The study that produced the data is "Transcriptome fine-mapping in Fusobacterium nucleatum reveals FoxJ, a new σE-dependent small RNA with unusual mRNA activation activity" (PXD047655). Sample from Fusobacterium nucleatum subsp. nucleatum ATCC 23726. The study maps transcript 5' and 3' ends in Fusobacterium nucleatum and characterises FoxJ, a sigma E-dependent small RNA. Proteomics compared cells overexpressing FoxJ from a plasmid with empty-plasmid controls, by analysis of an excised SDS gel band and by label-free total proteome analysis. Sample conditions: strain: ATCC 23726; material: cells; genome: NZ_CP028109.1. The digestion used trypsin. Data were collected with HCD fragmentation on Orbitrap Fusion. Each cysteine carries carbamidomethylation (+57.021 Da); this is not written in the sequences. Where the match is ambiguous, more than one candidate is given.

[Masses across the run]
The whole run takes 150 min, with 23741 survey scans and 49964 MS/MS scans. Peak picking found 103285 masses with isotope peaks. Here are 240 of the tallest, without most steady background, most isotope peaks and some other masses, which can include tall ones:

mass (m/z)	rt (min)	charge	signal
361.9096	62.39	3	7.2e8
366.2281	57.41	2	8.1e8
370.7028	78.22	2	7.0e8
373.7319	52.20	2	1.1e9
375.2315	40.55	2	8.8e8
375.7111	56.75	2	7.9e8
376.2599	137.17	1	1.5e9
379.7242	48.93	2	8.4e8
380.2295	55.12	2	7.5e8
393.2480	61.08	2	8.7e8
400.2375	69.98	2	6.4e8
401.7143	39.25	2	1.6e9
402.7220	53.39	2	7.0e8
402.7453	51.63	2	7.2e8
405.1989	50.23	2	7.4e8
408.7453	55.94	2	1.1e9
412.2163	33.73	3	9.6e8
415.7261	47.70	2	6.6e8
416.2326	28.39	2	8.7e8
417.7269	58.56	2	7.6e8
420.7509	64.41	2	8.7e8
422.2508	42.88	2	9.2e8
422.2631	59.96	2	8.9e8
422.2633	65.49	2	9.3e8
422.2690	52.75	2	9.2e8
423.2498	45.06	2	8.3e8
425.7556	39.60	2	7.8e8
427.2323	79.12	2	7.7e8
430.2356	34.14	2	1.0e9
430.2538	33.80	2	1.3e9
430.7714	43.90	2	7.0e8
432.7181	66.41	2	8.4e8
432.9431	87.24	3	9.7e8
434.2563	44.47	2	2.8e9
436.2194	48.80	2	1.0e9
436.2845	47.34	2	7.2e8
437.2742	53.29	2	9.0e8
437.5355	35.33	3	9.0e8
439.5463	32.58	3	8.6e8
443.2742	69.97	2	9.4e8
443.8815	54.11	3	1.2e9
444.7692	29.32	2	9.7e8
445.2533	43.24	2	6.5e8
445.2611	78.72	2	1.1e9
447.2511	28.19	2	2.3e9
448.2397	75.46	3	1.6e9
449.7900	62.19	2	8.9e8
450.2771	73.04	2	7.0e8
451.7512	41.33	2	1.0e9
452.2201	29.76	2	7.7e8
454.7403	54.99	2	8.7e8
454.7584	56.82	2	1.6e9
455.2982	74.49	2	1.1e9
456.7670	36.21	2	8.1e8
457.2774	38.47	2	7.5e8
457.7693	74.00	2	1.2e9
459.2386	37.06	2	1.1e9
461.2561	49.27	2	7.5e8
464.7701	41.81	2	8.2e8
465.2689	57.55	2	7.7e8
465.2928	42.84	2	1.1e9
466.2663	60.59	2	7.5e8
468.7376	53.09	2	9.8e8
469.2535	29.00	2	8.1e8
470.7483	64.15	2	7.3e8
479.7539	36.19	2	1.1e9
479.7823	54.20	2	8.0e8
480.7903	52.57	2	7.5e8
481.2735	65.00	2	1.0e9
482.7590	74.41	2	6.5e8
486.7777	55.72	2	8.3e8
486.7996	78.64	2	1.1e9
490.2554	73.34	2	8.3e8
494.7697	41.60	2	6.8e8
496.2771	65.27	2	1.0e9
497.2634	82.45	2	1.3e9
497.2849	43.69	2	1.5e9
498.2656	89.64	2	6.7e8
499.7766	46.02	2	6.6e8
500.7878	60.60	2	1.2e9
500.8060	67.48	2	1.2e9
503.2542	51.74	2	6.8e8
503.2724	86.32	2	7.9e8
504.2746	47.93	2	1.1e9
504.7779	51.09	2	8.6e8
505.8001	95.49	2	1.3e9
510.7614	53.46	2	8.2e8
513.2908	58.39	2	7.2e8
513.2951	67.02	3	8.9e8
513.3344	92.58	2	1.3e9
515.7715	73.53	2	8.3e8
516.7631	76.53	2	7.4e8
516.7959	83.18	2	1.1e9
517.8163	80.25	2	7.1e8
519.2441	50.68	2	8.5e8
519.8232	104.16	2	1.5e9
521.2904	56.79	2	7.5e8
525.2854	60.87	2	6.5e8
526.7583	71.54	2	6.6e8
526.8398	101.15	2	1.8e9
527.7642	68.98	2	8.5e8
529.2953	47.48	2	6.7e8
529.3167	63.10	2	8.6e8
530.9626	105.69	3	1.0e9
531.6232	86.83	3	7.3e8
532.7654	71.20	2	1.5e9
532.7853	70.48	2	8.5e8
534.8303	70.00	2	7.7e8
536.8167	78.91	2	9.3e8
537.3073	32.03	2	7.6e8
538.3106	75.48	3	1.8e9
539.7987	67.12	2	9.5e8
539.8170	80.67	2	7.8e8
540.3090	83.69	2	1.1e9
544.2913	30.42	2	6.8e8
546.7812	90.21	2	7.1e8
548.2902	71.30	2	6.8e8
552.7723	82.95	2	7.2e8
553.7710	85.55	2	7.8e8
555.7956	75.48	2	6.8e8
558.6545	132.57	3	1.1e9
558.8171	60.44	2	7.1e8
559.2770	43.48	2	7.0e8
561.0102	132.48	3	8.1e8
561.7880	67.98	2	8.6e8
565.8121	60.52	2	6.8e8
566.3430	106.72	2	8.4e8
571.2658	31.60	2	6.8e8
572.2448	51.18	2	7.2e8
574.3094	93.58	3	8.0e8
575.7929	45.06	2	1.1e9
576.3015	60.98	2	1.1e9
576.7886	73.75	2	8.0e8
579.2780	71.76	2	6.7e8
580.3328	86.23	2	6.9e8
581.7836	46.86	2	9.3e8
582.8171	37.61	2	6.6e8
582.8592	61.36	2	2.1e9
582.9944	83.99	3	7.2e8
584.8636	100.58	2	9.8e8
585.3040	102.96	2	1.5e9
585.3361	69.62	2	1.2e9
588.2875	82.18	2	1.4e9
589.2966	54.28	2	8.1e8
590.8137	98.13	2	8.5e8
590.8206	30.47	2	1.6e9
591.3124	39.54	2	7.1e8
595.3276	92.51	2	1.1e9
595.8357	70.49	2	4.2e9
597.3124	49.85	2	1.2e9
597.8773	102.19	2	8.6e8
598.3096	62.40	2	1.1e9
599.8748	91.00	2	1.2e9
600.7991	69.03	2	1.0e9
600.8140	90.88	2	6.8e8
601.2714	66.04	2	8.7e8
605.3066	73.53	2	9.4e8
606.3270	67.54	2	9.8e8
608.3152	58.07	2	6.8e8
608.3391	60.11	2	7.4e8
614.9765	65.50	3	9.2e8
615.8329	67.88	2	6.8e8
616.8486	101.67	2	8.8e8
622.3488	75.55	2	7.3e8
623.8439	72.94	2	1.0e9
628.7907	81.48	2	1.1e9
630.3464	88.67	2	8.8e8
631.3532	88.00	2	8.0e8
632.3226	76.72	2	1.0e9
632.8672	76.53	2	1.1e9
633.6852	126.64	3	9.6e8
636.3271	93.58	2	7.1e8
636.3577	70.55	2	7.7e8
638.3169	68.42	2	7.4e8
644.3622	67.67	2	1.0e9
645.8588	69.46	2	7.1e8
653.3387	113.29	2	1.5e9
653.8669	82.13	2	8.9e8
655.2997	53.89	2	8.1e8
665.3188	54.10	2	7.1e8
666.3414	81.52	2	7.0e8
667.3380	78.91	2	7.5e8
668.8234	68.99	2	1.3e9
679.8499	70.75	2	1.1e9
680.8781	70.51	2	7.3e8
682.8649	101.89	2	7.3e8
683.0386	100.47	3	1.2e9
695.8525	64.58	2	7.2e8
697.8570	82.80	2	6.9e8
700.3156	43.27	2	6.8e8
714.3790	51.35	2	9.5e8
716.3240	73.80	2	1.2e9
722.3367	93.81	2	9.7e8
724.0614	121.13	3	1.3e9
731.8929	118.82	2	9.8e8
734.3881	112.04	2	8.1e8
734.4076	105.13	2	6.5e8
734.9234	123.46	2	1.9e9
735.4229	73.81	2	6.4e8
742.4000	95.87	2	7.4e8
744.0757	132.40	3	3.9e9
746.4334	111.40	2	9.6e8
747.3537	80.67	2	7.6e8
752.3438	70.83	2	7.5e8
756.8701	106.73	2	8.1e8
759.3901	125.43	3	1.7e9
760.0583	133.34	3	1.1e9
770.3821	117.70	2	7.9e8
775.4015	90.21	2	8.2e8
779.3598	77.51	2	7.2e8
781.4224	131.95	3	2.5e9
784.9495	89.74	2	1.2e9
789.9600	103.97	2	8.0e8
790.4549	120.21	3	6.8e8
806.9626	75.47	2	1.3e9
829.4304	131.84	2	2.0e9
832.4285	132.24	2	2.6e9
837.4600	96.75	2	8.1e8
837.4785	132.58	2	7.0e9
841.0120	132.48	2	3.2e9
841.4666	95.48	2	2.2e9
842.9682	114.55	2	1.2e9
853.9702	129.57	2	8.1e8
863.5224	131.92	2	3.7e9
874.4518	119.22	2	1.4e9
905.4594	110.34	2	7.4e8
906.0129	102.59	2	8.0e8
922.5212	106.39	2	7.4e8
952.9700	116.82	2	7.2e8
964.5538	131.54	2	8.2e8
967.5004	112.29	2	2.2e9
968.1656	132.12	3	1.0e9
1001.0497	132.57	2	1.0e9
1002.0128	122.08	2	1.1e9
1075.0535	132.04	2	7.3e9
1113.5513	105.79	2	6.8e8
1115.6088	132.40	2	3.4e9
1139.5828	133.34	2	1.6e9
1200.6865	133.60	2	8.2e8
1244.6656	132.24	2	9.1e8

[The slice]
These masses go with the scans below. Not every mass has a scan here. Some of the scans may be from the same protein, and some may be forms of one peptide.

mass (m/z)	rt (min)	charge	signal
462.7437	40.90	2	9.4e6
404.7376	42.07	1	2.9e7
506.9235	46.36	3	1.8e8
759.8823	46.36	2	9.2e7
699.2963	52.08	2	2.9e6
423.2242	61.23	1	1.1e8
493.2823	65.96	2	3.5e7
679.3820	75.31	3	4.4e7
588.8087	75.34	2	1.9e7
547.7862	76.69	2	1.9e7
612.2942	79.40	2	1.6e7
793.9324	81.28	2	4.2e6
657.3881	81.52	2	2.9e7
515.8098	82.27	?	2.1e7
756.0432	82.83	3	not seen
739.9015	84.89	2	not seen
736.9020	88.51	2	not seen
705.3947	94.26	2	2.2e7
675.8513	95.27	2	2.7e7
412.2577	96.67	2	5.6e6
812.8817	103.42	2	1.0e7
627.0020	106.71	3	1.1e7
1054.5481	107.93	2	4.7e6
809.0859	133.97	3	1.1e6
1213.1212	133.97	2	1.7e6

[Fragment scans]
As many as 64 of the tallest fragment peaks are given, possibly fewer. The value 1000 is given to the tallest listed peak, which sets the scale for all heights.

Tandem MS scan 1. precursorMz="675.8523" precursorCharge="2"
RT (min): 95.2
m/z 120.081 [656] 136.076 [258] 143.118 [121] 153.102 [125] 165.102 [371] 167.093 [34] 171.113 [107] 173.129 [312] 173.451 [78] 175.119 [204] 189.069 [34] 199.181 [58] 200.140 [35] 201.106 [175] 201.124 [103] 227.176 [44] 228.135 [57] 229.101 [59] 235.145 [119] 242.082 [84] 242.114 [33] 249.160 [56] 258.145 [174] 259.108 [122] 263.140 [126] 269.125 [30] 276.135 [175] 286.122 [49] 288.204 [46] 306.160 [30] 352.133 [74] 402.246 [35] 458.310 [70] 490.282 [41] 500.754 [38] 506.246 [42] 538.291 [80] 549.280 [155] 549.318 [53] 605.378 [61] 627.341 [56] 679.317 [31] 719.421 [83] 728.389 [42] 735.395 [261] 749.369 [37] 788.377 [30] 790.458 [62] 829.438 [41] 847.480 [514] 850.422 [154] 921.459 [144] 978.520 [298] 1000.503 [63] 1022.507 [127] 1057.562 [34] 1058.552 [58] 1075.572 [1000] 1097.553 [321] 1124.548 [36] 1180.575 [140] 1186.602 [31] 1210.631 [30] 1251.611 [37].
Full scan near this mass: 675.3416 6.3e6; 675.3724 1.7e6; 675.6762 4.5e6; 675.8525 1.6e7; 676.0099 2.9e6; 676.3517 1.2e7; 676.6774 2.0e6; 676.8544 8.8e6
Candidates, best first:
1. FQPMGANFGIIR, probability 99%
From: Methylenetetrahydrofolate--tRNA-(uracil-5-)-methyltransferase TrmFO (trmFO, Q8REM9)
Identified fragments:
120.081 immonium F
143.118 GI-CO internal
171.113 GI internal
175.119 y1
189.069 MG internal
199.181 II-CO internal
201.106 PM-CO internal
227.176 II internal
229.101 PM internal
259.108 b2-NH3
276.135 b2
286.122 PMG internal
288.204 y2
458.310 y4
538.291 y10++
605.378 y5
719.421 y6
790.458 y7
847.480 y8
978.520 y9
1058.552 y10-NH3
1075.572 y10
1186.602 y11-NH3

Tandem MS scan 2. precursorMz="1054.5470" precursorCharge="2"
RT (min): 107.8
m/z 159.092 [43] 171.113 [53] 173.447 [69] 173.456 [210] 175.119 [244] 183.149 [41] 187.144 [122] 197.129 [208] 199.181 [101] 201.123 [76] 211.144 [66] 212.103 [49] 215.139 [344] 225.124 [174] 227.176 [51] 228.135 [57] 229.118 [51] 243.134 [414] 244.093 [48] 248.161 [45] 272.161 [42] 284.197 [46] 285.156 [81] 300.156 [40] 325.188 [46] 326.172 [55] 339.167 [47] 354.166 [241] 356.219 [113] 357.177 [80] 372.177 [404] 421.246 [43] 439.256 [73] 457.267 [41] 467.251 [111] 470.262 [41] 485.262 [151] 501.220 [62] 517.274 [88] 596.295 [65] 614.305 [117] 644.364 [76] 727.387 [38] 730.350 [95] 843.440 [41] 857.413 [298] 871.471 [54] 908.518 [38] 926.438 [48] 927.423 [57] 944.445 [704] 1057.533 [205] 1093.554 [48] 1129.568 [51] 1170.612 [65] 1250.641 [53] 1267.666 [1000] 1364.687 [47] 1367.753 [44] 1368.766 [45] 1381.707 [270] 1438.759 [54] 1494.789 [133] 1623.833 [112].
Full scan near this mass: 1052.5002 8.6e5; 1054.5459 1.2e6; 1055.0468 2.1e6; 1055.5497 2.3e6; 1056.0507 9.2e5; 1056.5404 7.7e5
Candidates, best first:
1. EIEIELNPLISPNENLDR, probability 99%
From: Rqc2 homolog RqcH (rqcH, D5RAU6)
Identified fragments:
175.119 y1
183.149 PL-CO internal
199.181 LI-CO internal
201.123 IS internal
211.144 PL internal
212.103 NP internal
215.139 a2
225.124 b2-H2O
227.176 LI internal
228.135 LN internal
229.118 LD internal
243.134 b2
244.093 NE internal
325.188 LNP internal
339.167 ELN-H2O internal
354.166 b3-H2O
356.219 IEI internal
357.177 ELN internal
372.177 b3
457.267 a4
467.251 b4-H2O
470.262 IELN internal
485.262 b4
517.274 y4
596.295 b5-H2O
614.305 b5
727.387 b6
857.413 y7
926.438 y8-H2O
927.423 y8-NH3
944.445 y8
1057.533 y9
1170.612 y10
1250.641 y11-NH3
1267.666 y11
1364.687 y12-NH3
1381.707 y12
1494.789 y13
1623.833 y14

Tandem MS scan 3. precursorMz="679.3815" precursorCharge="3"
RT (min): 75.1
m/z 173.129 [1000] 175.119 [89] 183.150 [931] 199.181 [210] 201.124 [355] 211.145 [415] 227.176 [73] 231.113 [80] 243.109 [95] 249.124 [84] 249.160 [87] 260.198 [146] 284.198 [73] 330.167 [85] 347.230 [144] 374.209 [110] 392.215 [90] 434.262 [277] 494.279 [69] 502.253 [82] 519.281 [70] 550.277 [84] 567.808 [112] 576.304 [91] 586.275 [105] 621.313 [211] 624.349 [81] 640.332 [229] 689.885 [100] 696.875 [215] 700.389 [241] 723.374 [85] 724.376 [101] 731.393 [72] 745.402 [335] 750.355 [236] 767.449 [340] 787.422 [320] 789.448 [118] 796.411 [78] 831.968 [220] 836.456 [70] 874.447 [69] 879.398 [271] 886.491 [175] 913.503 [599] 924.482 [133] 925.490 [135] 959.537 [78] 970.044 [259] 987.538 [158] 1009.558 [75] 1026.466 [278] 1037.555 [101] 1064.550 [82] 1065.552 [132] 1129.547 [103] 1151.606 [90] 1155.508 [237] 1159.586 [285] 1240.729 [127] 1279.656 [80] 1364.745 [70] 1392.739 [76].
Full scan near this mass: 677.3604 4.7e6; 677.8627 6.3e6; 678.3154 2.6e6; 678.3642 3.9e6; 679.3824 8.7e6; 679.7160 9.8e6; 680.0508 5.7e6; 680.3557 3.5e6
Candidates, best first: unknown
Several fragments fit a peptide of similar m/z: SIEFEEANNFR [z=2] - y1 175.119, b2 201.124, b3 330.167, y4 550.277, y5 621.313, y6 750.355, y7 879.398, y8 1026.466, y9 1155.508

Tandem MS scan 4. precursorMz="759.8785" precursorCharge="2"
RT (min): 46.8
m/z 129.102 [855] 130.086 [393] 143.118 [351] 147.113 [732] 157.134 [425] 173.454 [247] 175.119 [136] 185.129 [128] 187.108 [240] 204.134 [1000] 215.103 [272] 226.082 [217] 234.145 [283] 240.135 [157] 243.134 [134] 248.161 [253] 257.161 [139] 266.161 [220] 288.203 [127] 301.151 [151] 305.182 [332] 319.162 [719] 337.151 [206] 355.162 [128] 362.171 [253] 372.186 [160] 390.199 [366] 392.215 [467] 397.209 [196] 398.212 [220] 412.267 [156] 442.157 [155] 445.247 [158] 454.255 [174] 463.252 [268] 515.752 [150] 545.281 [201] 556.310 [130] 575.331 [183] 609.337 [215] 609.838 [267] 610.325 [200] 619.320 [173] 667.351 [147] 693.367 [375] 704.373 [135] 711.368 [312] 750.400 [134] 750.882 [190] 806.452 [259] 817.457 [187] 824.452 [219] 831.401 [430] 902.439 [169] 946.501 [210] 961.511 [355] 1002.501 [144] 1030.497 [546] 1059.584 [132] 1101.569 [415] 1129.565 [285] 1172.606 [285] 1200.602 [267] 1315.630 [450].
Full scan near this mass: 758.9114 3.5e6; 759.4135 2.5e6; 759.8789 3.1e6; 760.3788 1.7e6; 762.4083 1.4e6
Candidates, best first:
1. ENTDLELEYHKK, probability 95%
From: YhcH/YjgK/YiaL family protein (HMPREF0397_0898, D5RCG3)
Identified fragments:
129.102 y1-H2O
130.086 y1-NH3
147.113 y1
226.082 b2-H2O
412.267 y3
442.157 b4-H2O
575.331 y4
704.373 y5
817.457 y6
946.501 y7
1059.584 y8

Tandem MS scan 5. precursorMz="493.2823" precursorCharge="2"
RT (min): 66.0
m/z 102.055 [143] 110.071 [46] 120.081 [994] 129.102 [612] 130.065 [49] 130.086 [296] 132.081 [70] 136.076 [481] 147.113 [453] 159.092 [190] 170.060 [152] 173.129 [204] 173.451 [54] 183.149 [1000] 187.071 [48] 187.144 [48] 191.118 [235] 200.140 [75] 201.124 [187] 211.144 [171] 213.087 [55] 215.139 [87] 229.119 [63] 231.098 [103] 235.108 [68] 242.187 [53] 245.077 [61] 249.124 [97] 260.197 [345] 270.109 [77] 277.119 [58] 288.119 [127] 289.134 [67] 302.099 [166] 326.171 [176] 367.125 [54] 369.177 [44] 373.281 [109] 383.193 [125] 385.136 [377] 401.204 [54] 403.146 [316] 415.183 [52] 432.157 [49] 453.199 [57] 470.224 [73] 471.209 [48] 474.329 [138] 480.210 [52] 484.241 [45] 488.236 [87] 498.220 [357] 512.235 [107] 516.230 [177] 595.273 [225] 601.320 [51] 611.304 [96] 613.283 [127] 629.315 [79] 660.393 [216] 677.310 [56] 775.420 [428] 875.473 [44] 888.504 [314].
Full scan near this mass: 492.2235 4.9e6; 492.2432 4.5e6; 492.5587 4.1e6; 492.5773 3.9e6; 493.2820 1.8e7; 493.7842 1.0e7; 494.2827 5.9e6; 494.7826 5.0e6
Candidates, best first:
1. PLDGETILK, probability 90%
2. EEPKELLK, probability 5%
Identified fragments, assuming the first:
102.055 immonium E
129.102 y1-H2O
130.086 y1-NH3
147.113 y1
183.149 a2
211.144 b2
242.187 y2-H2O
260.197 y2
270.109 GET-H2O internal
288.119 GET internal
302.099 DGE internal
326.171 b3
373.281 y3
383.193 b4
401.204 GETI internal
403.146 DGET internal
415.183 LDGE internal
474.329 y4
484.241 a5
512.235 b5
595.273 b6-H2O
613.283 b6
660.393 y6
775.420 y7
888.504 y8

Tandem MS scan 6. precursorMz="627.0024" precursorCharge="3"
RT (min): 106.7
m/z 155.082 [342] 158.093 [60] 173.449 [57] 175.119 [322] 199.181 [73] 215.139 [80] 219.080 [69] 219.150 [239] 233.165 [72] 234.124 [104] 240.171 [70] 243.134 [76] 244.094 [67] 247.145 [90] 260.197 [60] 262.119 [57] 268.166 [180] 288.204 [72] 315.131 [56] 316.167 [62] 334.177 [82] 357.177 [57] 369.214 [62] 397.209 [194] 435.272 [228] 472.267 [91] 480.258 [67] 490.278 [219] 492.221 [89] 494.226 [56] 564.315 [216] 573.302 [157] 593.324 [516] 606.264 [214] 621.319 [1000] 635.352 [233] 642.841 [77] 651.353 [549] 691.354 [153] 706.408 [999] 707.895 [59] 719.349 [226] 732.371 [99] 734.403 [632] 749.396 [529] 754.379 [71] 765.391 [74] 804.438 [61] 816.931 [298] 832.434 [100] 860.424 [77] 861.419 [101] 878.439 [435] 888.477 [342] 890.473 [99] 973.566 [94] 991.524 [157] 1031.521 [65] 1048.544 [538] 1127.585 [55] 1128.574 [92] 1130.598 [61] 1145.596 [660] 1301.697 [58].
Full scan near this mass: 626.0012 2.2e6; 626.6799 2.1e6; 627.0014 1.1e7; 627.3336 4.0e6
Candidates, best first:
1. RVFSMIPGLENAEFIR, probability 99%
From: Methylenetetrahydrofolate--tRNA-(uracil-5-)-methyltransferase TrmFO (trmFO, Q8REM9)
Identified fragments:
155.082 PG internal
158.093 y1-NH3
175.119 y1
215.139 LE-CO internal
219.080 SM internal
219.150 VF-CO internal
243.134 LE internal
244.094 EN internal
247.145 VF internal
268.166 IPG internal
288.204 y2
315.131 ENA internal
316.167 VFS-H2O internal
334.177 VFS internal
357.177 LEN internal
397.209 PGLE internal
435.272 y3
472.267 b4-H2O
490.278 b4
564.315 y4
573.302 y10++
593.324 a5
621.319 b5
635.352 y5
706.408 a6
732.371 y6-NH3
734.403 b6
749.396 y6
860.424 y7-H2O
861.419 y7-NH3
878.439 y7
888.477 b8
991.524 y8
1031.521 y9-NH3
1048.544 y9
1127.585 y10-H2O
1128.574 y10-NH3
1130.598 b10
1145.596 y10

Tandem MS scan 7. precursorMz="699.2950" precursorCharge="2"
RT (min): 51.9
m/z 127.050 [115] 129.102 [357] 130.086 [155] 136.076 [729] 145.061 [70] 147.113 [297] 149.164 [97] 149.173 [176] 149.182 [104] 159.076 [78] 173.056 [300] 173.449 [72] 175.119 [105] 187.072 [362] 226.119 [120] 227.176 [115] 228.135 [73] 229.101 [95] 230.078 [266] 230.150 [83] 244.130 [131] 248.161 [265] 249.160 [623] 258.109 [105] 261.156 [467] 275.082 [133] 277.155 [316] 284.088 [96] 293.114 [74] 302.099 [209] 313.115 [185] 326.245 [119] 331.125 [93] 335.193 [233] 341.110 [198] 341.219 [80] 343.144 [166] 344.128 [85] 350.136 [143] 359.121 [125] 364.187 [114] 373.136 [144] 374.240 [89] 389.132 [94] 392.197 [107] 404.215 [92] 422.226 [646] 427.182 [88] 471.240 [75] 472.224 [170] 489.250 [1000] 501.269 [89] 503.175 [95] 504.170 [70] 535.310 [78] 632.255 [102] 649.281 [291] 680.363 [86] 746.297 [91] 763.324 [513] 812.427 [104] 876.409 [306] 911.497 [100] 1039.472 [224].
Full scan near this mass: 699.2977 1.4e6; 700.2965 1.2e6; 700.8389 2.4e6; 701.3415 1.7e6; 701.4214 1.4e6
Candidates, best first:
1. GDGEYINCPMNK, probability 99%
From: Methylenetetrahydrofolate--tRNA-(uracil-5-)-methyltransferase TrmFO (trmFO, Q8REM9)
Identified fragments:
129.102 y1-H2O
130.086 y1-NH3
136.076 immonium Y
145.061 a2
147.113 y1
159.076 GE-CO internal
173.056 b2
187.072 GE internal
228.135 IN internal
229.101 PM internal
230.078 b3
244.130 y2-NH3
249.160 YI-CO internal
261.156 y2
275.082 NC internal
277.155 YI internal
293.114 EY internal
331.125 a4
341.110 b4-H2O
343.144 PMN internal
350.136 GEY internal
359.121 b4
389.132 CPM internal
392.197 y3
471.240 y4-H2O
472.224 y4-NH3
489.250 y4
503.175 NCPM internal
504.170 b5-H2O
632.255 y5-NH3
649.281 y5
746.297 y6-NH3
763.324 y6
876.409 y7
1039.472 y8
Looks chimeric with: DGEAIVGSHVVGEK [z=2] - b3 302.099, b4 373.136, y8 812.427, y9 911.497

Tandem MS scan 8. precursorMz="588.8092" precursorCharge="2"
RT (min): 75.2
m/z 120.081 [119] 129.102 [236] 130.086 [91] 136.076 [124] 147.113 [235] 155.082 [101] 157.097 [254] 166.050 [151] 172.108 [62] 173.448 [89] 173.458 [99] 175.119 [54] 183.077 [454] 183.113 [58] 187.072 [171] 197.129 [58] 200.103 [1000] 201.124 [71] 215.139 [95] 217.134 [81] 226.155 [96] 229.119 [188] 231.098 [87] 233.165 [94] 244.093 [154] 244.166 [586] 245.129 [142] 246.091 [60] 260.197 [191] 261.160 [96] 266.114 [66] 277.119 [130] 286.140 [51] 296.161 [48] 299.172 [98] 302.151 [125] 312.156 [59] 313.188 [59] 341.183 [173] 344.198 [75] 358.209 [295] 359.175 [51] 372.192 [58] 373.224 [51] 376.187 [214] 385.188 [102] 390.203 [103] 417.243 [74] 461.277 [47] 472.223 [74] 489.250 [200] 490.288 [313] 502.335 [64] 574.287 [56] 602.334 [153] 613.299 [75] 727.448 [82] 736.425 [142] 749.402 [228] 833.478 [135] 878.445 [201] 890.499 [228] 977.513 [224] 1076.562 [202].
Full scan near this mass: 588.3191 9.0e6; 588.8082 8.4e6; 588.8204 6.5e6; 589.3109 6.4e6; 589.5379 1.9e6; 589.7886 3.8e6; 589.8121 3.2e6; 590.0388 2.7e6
Candidates, best first:
1. AQVEFIMNPK, probability 99%
From: YhcH/YjgK/YiaL family protein (HMPREF0397_0898, D5RCG3)
Identified fragments:
120.081 immonium F
129.102 y1-H2O
130.086 y1-NH3
147.113 y1
172.108 a2
183.077 b2-NH3
200.103 b2
201.124 VE-CO internal
226.155 y2-H2O
229.119 VE internal
233.165 FI-CO internal
244.166 y2
246.091 MN internal
261.160 FI internal
277.119 EF internal
299.172 b3
341.183 y3-NH3
358.209 y3
359.175 IMN internal
372.192 EFI-H2O internal
376.187 VEF internal
390.203 EFI internal
472.223 y4-NH3
489.250 y4
602.334 y5
749.402 y6
878.445 y7
977.513 y8

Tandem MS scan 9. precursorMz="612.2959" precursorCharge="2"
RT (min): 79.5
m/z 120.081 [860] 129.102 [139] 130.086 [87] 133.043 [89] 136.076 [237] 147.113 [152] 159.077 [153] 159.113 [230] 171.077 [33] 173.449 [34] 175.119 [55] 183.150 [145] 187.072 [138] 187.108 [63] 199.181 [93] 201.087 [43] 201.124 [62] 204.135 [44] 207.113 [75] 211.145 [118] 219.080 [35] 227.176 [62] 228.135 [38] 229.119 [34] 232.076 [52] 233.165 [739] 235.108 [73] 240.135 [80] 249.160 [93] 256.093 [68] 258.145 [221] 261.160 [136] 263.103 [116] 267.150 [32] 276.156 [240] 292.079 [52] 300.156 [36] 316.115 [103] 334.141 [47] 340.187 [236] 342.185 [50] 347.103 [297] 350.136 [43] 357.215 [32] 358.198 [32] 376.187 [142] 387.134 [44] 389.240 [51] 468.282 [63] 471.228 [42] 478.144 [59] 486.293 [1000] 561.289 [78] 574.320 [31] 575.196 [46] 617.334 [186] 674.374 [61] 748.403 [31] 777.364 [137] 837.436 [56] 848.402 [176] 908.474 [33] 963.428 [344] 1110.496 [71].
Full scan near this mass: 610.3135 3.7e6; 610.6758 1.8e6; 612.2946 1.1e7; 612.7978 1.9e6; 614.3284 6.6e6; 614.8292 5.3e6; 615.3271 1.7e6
Candidates, best first:
1. LFDACMPIEK, probability 99%
From: Methylenetetrahydrofolate--tRNA-(uracil-5-)-methyltransferase TrmFO (trmFO, Q8REM9)
Identified fragments:
120.081 immonium F
129.102 y1-H2O
130.086 y1-NH3
133.043 immonium C(cam)
147.113 y1
159.077 DA-CO internal
183.150 PI-CO internal
187.072 DA internal
211.145 PI internal
232.076 AC internal
233.165 a2
235.108 FD-CO internal
258.145 y2-H2O
261.160 b2
263.103 FD internal
276.156 y2
292.079 CM internal
334.141 FDA internal
340.187 PIE internal
342.185 MPI internal
347.103 DAC internal
376.187 b3
389.240 y3
468.282 y4-H2O
471.228 MPIE internal
478.144 DACM internal
486.293 y4
617.334 y5
777.364 y6
848.402 y7
963.428 y8
1110.496 y9

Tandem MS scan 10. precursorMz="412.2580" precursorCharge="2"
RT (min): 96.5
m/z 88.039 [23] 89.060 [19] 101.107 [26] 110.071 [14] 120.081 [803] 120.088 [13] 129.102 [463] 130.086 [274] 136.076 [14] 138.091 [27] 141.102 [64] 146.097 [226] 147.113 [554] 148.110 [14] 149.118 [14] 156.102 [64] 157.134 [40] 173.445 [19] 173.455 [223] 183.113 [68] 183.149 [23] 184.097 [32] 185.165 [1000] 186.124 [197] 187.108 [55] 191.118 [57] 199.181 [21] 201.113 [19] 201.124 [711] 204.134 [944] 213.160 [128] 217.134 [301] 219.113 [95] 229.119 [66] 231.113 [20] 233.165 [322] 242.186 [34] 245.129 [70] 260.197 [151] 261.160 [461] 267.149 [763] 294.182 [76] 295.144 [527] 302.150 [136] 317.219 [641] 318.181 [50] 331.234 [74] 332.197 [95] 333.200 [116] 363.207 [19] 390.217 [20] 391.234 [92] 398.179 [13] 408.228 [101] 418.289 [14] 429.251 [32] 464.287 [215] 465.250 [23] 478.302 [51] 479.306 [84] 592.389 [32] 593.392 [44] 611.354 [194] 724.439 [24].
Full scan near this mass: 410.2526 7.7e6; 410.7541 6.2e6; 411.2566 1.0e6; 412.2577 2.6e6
Candidates, best first:
1. VIFFLGK, probability 99%
From: Glycosyltransferase family 39 protein (PSR69_06860, A0AAX3M9G7)
Identified fragments:
101.107 immonium K
120.081 immonium F
129.102 y1-H2O
130.086 y1-NH3
147.113 y1
185.165 a2
186.124 y2-H2O
187.108 y2-NH3
204.134 y2
213.160 b2
233.165 IF-CO internal
261.160 IF internal
267.149 FF-CO internal
295.144 FF internal
317.219 y3
318.181 FLG internal
408.228 IFF internal
464.287 y4
465.250 FFLG internal
611.354 y5
724.439 y6

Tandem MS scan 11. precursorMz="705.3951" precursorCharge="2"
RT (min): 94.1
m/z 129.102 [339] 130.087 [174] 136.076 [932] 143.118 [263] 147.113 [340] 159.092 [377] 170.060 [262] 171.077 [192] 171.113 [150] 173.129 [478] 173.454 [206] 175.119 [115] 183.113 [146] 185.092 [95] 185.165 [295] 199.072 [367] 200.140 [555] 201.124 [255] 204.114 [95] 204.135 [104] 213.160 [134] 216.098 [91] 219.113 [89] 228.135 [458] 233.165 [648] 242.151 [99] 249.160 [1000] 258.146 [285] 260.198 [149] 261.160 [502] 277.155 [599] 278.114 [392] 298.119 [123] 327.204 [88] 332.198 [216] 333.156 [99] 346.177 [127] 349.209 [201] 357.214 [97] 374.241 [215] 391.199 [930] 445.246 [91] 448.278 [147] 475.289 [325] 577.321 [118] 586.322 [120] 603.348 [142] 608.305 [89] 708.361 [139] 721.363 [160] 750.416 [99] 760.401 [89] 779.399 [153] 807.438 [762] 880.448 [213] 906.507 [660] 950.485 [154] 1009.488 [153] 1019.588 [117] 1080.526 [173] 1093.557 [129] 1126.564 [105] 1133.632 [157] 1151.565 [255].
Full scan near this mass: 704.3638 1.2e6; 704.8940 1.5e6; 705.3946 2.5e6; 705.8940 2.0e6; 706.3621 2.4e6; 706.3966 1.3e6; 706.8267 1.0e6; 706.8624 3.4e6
Candidates, best first:
1. LYNIVGFQTNLK, probability 99%
From: Methylenetetrahydrofolate--tRNA-(uracil-5-)-methyltransferase TrmFO (trmFO, Q8REM9)
Identified fragments:
129.102 y1-H2O
130.087 y1-NH3
136.076 immonium Y
147.113 y1
185.165 IV-CO internal
200.140 NI-CO internal
213.160 IV internal
216.098 TN internal
228.135 NI internal
249.160 a2
260.198 y2
277.155 b2
278.114 YN internal
327.204 NIV internal
333.156 GFQ internal
357.214 y3-NH3
374.241 y3
391.199 b3
445.246 y8-NH3++
475.289 y4
586.322 b5-NH3
603.348 b5
750.416 y6
807.438 b7
906.507 y8
1019.588 y9
1133.632 y10

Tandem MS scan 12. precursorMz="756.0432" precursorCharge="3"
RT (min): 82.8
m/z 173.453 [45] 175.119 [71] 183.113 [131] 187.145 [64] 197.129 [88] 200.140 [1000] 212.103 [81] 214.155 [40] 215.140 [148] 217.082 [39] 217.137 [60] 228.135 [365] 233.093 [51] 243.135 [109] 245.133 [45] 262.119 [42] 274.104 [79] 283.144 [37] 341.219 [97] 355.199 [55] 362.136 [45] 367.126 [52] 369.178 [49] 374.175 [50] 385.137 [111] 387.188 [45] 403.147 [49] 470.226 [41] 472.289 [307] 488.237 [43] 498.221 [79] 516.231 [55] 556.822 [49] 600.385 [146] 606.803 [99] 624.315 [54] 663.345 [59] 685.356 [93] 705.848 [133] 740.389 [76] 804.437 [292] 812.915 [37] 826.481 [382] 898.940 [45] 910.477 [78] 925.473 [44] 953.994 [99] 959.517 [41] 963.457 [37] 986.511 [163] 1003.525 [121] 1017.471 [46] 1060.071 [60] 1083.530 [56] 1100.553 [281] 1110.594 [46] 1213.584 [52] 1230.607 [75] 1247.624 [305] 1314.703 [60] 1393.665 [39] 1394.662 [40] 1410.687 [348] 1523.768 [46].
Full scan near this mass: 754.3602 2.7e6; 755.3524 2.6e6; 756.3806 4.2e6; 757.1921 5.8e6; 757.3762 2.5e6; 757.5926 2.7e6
Candidates, best first:
1. NIIEGDTIYFNCPEKPVTR, probability 99%
From: YhcH/YjgK/YiaL family protein (HMPREF0397_0898, D5RCG3)
Identified fragments:
175.119 y1
187.145 TI-CO internal
197.129 PV internal
200.140 a2
215.140 TI internal
217.082 DT internal
228.135 b2
243.135 IE internal
262.119 FN internal
274.104 GDT internal
341.219 b3
355.199 PEK internal
387.188 GDTI internal
403.147 EGDT internal
472.289 y4
600.385 y5
624.315 y10++
705.848 y11++
812.915 y13++
826.481 y7
898.940 y15++
963.457 y16++
986.511 y8
1083.530 y9-NH3
1100.553 y9
1230.607 y10-NH3
1247.624 y10
1393.665 y11-NH3
1394.662 y11-NH3 iso1
1410.687 y11
1523.768 y12

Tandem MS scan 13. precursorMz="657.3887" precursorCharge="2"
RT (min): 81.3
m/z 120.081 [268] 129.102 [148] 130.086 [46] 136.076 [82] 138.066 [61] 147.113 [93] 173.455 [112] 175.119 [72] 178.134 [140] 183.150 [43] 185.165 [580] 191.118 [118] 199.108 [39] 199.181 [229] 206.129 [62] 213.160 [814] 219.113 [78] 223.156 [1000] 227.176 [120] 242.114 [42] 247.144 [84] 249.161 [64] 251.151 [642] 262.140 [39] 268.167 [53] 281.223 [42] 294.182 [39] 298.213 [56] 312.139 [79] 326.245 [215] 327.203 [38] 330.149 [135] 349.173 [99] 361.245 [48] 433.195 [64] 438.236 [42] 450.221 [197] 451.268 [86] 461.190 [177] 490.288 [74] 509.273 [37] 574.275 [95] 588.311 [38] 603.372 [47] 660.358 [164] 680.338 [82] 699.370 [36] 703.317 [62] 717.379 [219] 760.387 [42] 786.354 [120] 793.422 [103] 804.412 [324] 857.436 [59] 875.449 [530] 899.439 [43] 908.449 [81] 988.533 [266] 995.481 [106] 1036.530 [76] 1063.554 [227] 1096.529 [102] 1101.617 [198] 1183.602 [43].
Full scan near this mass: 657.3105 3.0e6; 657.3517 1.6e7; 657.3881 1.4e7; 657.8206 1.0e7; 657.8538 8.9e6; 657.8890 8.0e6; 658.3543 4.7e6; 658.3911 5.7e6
Candidates, best first:
1. IVIIASGPLTSDK, probability 99%
From: Methylenetetrahydrofolate--tRNA-(uracil-5-)-methyltransferase TrmFO (trmFO, Q8REM9)
Identified fragments:
129.102 y1-H2O
130.086 y1-NH3
147.113 y1
185.165 a2
199.181 II-CO internal
213.160 b2
227.176 II internal
242.114 SGP internal
262.140 y2
268.167 GPL internal
298.213 IIA internal
326.245 b3
349.173 y3
433.195 y4-NH3
450.221 y4
660.358 y6
699.370 y7-H2O
717.379 y7
804.412 y8
857.436 y9-H2O
875.449 y9
988.533 y10
1101.617 y11
Looks chimeric with: FATSDLNDLYR [z=2] - y1 175.119, b2 219.113, y3 451.268, y5 680.338, y6 793.422, y7 908.449, y8 995.481, y9 1096.529

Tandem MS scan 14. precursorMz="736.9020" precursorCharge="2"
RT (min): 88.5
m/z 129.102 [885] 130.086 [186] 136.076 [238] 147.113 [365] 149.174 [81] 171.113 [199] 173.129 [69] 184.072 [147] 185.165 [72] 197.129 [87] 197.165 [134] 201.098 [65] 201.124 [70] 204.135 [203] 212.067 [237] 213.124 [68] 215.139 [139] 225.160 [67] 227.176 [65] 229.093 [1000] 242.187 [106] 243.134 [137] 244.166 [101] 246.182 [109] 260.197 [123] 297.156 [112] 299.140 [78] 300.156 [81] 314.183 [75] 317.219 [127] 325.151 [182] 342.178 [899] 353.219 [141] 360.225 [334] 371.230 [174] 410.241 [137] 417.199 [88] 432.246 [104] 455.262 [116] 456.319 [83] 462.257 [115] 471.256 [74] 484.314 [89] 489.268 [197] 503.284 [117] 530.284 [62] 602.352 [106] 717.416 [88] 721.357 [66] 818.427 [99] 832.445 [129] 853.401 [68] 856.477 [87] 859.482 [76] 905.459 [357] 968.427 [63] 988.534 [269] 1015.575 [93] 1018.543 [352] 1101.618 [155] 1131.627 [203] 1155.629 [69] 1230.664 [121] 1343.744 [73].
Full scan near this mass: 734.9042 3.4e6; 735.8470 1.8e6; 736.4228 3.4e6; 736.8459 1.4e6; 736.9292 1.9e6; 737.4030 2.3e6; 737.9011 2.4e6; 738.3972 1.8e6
Candidates, best first:
1. NNLLLSSEIEGVGK, probability 99%
From: Rqc2 homolog RqcH (rqcH, D5RAU6)
Identified fragments:
129.102 y1-H2O
130.086 y1-NH3
147.113 y1
173.129 LS-CO internal
201.098 a2
201.124 LS internal
204.135 y2
212.067 b2-NH3
215.139 EI-CO internal
227.176 LL internal
229.093 b2
243.134 EI internal
300.156 IEG internal
314.183 a3
325.151 b3-NH3
342.178 b3
360.225 y4
417.199 LSSE internal
455.262 b4
471.256 y5-H2O
489.268 y5
602.352 y6
818.427 y8
905.459 y9
1018.543 y10
1131.627 y11

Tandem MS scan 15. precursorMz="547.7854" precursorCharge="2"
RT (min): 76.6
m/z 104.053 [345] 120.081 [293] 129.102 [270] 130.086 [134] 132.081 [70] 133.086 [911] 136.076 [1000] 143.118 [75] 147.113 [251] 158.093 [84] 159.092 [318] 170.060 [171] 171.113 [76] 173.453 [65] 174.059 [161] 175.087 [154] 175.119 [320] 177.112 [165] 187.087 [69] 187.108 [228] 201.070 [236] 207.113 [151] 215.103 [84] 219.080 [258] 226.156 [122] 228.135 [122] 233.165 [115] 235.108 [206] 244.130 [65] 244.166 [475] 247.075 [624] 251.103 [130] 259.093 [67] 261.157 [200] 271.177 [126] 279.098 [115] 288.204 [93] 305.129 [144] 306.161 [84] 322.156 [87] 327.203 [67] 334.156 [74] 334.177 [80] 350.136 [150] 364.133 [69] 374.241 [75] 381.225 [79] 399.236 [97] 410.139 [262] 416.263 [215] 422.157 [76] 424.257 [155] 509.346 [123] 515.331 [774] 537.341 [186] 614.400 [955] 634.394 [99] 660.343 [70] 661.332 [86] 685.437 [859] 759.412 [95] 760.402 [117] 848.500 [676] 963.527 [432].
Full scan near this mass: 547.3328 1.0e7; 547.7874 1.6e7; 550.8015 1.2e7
Candidates, best first:
1. MDYAVVQLR, probability 99%
From: Methylenetetrahydrofolate--tRNA-(uracil-5-)-methyltransferase TrmFO (trmFO, Q8REM9)
Identified fragments:
104.053 immonium M
136.076 immonium Y
143.118 AV-CO internal
158.093 y1-NH3
171.113 AV internal
175.119 y1
207.113 YA-CO internal
219.080 a2
228.135 VQ internal
235.108 YA internal
247.075 b2
251.103 DY-CO internal
271.177 y2-NH3
279.098 DY internal
288.204 y2
327.203 VVQ internal
334.177 YAV internal
350.136 DYA internal
399.236 y3-NH3
410.139 b3
416.263 y3
515.331 y4
614.400 y5
685.437 y6
848.500 y7
963.527 y8

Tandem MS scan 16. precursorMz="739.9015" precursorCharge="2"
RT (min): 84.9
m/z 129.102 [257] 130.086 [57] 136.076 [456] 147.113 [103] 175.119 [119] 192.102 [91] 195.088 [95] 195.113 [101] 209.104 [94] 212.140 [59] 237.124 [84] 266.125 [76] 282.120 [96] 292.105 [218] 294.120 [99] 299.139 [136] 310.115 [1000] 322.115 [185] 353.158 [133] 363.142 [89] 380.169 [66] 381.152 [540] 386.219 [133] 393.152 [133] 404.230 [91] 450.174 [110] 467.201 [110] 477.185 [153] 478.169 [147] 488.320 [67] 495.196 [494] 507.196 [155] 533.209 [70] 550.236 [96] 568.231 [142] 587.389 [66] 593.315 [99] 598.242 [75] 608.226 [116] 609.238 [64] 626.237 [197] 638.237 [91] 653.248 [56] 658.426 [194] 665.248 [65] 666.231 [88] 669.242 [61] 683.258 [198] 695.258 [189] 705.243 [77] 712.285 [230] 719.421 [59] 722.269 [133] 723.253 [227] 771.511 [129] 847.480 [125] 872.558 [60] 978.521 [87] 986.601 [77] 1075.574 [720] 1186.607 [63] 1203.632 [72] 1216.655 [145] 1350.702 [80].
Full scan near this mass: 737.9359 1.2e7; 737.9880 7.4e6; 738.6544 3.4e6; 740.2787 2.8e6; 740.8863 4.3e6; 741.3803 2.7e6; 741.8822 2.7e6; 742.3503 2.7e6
Compared with scan 1, this peptide measures about 128.10 Da heavier. Recurring here: scan 1's y1, y6, y8, y9 and y10. Moved by the same mass: scan 1's b2 to 404.230 (b3 here).
Candidates, best first:
1. KFQPMGANFGIIR, probability 99%
From: Methylenetetrahydrofolate--tRNA-(uracil-5-)-methyltransferase TrmFO (trmFO, Q8REM9)
Identified fragments:
175.119 y1
386.219 b3-H2O
404.230 b3
719.421 y6
847.480 y8
978.521 y9
1075.574 y10
1186.607 y11-NH3
1203.632 y11
1350.702 y12

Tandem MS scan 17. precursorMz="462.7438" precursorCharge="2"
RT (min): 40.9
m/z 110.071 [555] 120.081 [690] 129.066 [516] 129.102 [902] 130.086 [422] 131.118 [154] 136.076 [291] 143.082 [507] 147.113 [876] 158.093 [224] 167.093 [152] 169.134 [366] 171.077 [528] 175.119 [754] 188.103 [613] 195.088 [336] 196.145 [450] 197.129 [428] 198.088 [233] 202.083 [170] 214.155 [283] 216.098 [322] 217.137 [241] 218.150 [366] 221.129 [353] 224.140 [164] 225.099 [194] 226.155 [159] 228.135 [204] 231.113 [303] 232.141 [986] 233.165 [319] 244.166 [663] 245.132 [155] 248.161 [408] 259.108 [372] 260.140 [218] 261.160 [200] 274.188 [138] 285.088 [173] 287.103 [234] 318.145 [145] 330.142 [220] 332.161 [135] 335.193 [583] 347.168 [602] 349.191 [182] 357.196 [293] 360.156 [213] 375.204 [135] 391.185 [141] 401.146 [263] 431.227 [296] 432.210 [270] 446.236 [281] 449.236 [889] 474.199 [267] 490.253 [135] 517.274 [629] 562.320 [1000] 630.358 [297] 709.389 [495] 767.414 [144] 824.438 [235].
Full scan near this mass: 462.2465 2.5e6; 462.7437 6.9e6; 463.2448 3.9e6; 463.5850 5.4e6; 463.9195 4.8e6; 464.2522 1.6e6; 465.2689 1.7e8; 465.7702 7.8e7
Candidates, best first:
1. NTFINSTK, probability 99%
From: Methylenetetrahydrofolate--tRNA-(uracil-5-)-methyltransferase TrmFO (trmFO, Q8REM9)
Identified fragments:
120.081 immonium F
129.102 y1-H2O
130.086 y1-NH3
147.113 y1
188.103 a2
198.088 b2-H2O
216.098 b2
248.161 y2
335.193 y3
375.204 FIN internal
431.227 y4-H2O
432.210 y4-NH3
449.236 y4
562.320 y5
709.389 y6

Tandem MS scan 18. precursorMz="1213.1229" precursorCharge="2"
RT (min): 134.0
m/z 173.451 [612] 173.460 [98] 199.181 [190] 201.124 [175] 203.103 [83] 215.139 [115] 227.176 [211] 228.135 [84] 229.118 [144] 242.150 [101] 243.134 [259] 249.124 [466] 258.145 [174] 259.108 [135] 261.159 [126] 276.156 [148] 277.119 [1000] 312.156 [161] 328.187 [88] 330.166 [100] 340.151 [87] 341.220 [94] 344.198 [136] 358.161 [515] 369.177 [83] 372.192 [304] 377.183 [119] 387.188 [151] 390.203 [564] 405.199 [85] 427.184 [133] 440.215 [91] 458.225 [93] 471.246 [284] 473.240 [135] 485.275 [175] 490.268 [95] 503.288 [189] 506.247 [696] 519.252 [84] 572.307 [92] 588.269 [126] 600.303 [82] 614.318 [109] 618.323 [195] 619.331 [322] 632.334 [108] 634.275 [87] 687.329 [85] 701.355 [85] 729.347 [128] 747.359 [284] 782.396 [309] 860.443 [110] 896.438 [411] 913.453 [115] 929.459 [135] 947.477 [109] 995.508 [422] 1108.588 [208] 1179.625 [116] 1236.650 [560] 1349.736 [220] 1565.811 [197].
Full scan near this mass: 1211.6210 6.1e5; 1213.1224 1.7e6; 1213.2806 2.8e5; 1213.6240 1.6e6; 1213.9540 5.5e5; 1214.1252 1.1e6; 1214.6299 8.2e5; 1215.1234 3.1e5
Candidates, best first:
1. EFILEDISEIGAIVNYITEEK, probability 99%
From: Methylenetetrahydrofolate--tRNA-(uracil-5-)-methyltransferase TrmFO (trmFO, Q8REM9)
Identified fragments:
199.181 IL-CO internal
201.124 IS internal
215.139 IT internal
227.176 IL internal
229.118 DI internal
242.150 IGA internal
243.134 LE internal
249.124 a2
258.145 y2-H2O
259.108 b2-H2O
261.159 FI internal
276.156 y2
277.119 b2
312.156 ISE-H2O internal
330.166 ISE internal
340.151 LED-H2O internal
341.220 GAIV internal
358.161 LED internal
372.192 b3-H2O
377.183 VNY internal
387.188 y3-H2O
390.203 b3
405.199 y3
471.246 ILED internal
485.275 b4-H2O
490.268 IVNY internal
503.288 b4
506.247 y4
614.318 b5-H2O
619.331 y5
632.334 b5
729.347 b6-H2O
747.359 b6
782.396 y6
860.443 b7
896.438 y7
929.459 b8-H2O
947.477 b8
995.508 y8
1108.588 y9
1179.625 y10
1236.650 y11
1349.736 y12
1565.811 y14

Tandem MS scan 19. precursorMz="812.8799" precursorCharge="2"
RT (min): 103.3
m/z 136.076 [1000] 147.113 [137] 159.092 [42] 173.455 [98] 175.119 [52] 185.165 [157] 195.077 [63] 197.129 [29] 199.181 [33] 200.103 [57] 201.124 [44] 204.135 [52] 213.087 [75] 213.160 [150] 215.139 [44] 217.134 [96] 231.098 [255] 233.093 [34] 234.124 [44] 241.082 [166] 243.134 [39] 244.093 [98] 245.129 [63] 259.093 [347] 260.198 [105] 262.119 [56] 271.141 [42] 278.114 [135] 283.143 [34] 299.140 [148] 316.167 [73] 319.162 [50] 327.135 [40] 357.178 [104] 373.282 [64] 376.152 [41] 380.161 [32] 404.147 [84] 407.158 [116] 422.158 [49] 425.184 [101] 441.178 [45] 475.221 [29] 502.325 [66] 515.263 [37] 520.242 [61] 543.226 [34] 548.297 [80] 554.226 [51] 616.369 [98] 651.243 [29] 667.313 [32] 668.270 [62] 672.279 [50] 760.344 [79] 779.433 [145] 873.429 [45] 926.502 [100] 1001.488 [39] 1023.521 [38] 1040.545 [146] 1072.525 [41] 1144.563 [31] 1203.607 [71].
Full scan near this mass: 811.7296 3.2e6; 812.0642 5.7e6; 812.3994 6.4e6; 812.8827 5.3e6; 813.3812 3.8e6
Candidates, best first:
1. EEYYNFYNELIK, probability 99%
From: Methylenetetrahydrofolate--tRNA-(uracil-5-)-methyltransferase TrmFO (trmFO, Q8REM9)
Identified fragments:
136.076 immonium Y
147.113 y1
215.139 EL-CO internal
231.098 a2
234.124 NF-CO internal
241.082 b2-H2O
243.134 EL internal
244.093 NE internal
259.093 b2
260.198 y2
262.119 NF internal
278.114 YN internal
299.140 YY-CO internal
327.135 YY internal
357.178 NEL internal
373.282 y3
404.147 b3-H2O
407.158 YNE internal
422.158 b3
425.184 YNF internal
441.178 YYN internal
502.325 y4
520.242 YNEL internal
554.226 FYNE internal
616.369 y5
779.433 y6
926.502 y7
1023.521 y8-NH3
1040.545 y8
1203.607 y9

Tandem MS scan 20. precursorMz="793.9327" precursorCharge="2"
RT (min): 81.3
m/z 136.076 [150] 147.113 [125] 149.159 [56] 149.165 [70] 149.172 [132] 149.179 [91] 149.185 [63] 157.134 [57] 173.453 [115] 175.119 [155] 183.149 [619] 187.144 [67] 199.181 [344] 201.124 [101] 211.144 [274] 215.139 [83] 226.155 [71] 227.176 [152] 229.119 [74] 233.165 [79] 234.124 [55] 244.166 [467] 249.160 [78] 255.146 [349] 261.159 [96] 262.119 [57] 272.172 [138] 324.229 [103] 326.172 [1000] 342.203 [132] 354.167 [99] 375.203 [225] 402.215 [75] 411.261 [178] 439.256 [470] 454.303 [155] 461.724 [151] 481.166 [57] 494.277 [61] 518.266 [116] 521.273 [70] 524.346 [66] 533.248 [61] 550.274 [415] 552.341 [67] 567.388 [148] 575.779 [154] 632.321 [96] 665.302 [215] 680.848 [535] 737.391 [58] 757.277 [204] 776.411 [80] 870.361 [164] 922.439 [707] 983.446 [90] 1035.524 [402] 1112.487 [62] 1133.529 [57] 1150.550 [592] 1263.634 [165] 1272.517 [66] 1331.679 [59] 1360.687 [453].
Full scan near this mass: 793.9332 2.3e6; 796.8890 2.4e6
Candidates, best first:
1. ILPIDIKEDNFNR, probability 99%
From: Rqc2 homolog RqcH (rqcH, D5RAU6)
Identified fragments:
175.119 y1
183.149 LP-CO internal
199.181 a2
201.124 ID-CO internal
211.144 LP internal
227.176 b2
229.119 ID internal
234.124 NF-CO internal
262.119 NF internal
324.229 b3
326.172 PID internal
342.203 IDI internal
439.256 LPID internal
461.724 y7++
518.266 y8++
524.346 a5
533.248 y4-NH3
550.274 y4
552.341 b5
575.779 y9++
632.321 y10++
665.302 y5
680.848 y11++
737.391 y12++
922.439 y7
1035.524 y8
1133.529 y9-NH3
1150.550 y9
1263.634 y10
1360.687 y11

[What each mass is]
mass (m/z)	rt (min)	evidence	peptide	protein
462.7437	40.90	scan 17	NTFINSTK	trmFO
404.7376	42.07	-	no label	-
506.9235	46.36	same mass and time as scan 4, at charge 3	ENTDLELEYHKK	YhcH/YjgK/YiaL family protein (D5RCG3)
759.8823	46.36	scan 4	ENTDLELEYHKK	YhcH/YjgK/YiaL family protein (D5RCG3)
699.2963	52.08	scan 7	GDGEYINCPMNK	trmFO
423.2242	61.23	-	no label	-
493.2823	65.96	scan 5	PLDGETILK	-
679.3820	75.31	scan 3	no label	-
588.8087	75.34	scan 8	AQVEFIMNPK	YhcH/YjgK/YiaL family protein (D5RCG3)
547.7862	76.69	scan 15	MDYAVVQLR	trmFO
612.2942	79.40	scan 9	LFDACMPIEK	trmFO
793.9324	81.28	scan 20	ILPIDIKEDNFNR	rqcH
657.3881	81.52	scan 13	IVIIASGPLTSDK	trmFO
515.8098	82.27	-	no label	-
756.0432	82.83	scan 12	NIIEGDTIYFNCPEKPVTR	YhcH/YjgK/YiaL family protein (D5RCG3)
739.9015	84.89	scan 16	KFQPMGANFGIIR	trmFO
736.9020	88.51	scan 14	NNLLLSSEIEGVGK	rqcH
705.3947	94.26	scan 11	LYNIVGFQTNLK	trmFO
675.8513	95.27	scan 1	FQPMGANFGIIR	trmFO
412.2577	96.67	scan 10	VIFFLGK	Glycosyltransferase family 39 protein (A0AAX3M9G7)
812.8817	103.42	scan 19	EEYYNFYNELIK	trmFO
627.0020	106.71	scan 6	RVFSMIPGLENAEFIR	trmFO
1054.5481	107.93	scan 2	EIEIELNPLISPNENLDR	rqcH
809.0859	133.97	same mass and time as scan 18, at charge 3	EFILEDISEIGAIVNYITEEK	trmFO
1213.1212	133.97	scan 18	EFILEDISEIGAIVNYITEEK	trmFO

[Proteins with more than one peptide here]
- Scans 1, 6, 7, 9, 11, 13, 15, 16, 17, 18 and 19: 11 peptides of Methylenetetrahydrofolate--tRNA-(uracil-5-)-methyltransferase TrmFO (trmFO, Q8REM9). These scans cover residues 130-142, 185-208, 222-231, 258-266, 274-285, 291-306, 313-320, 369-389 and 391-403 of its 434 residues.
- Scans 2, 14 and 20: 3 peptides of Rqc2 homolog RqcH (rqcH, D5RAU6). These scans cover residues 168-180, 184-197 and 335-352 of its 541 residues.
- Scans 4, 8 and 12: 3 peptides of YhcH/YjgK/YiaL family protein (HMPREF0397_0898, D5RCG3). These scans cover residues 43-73 and 114-123 of its 155 residues.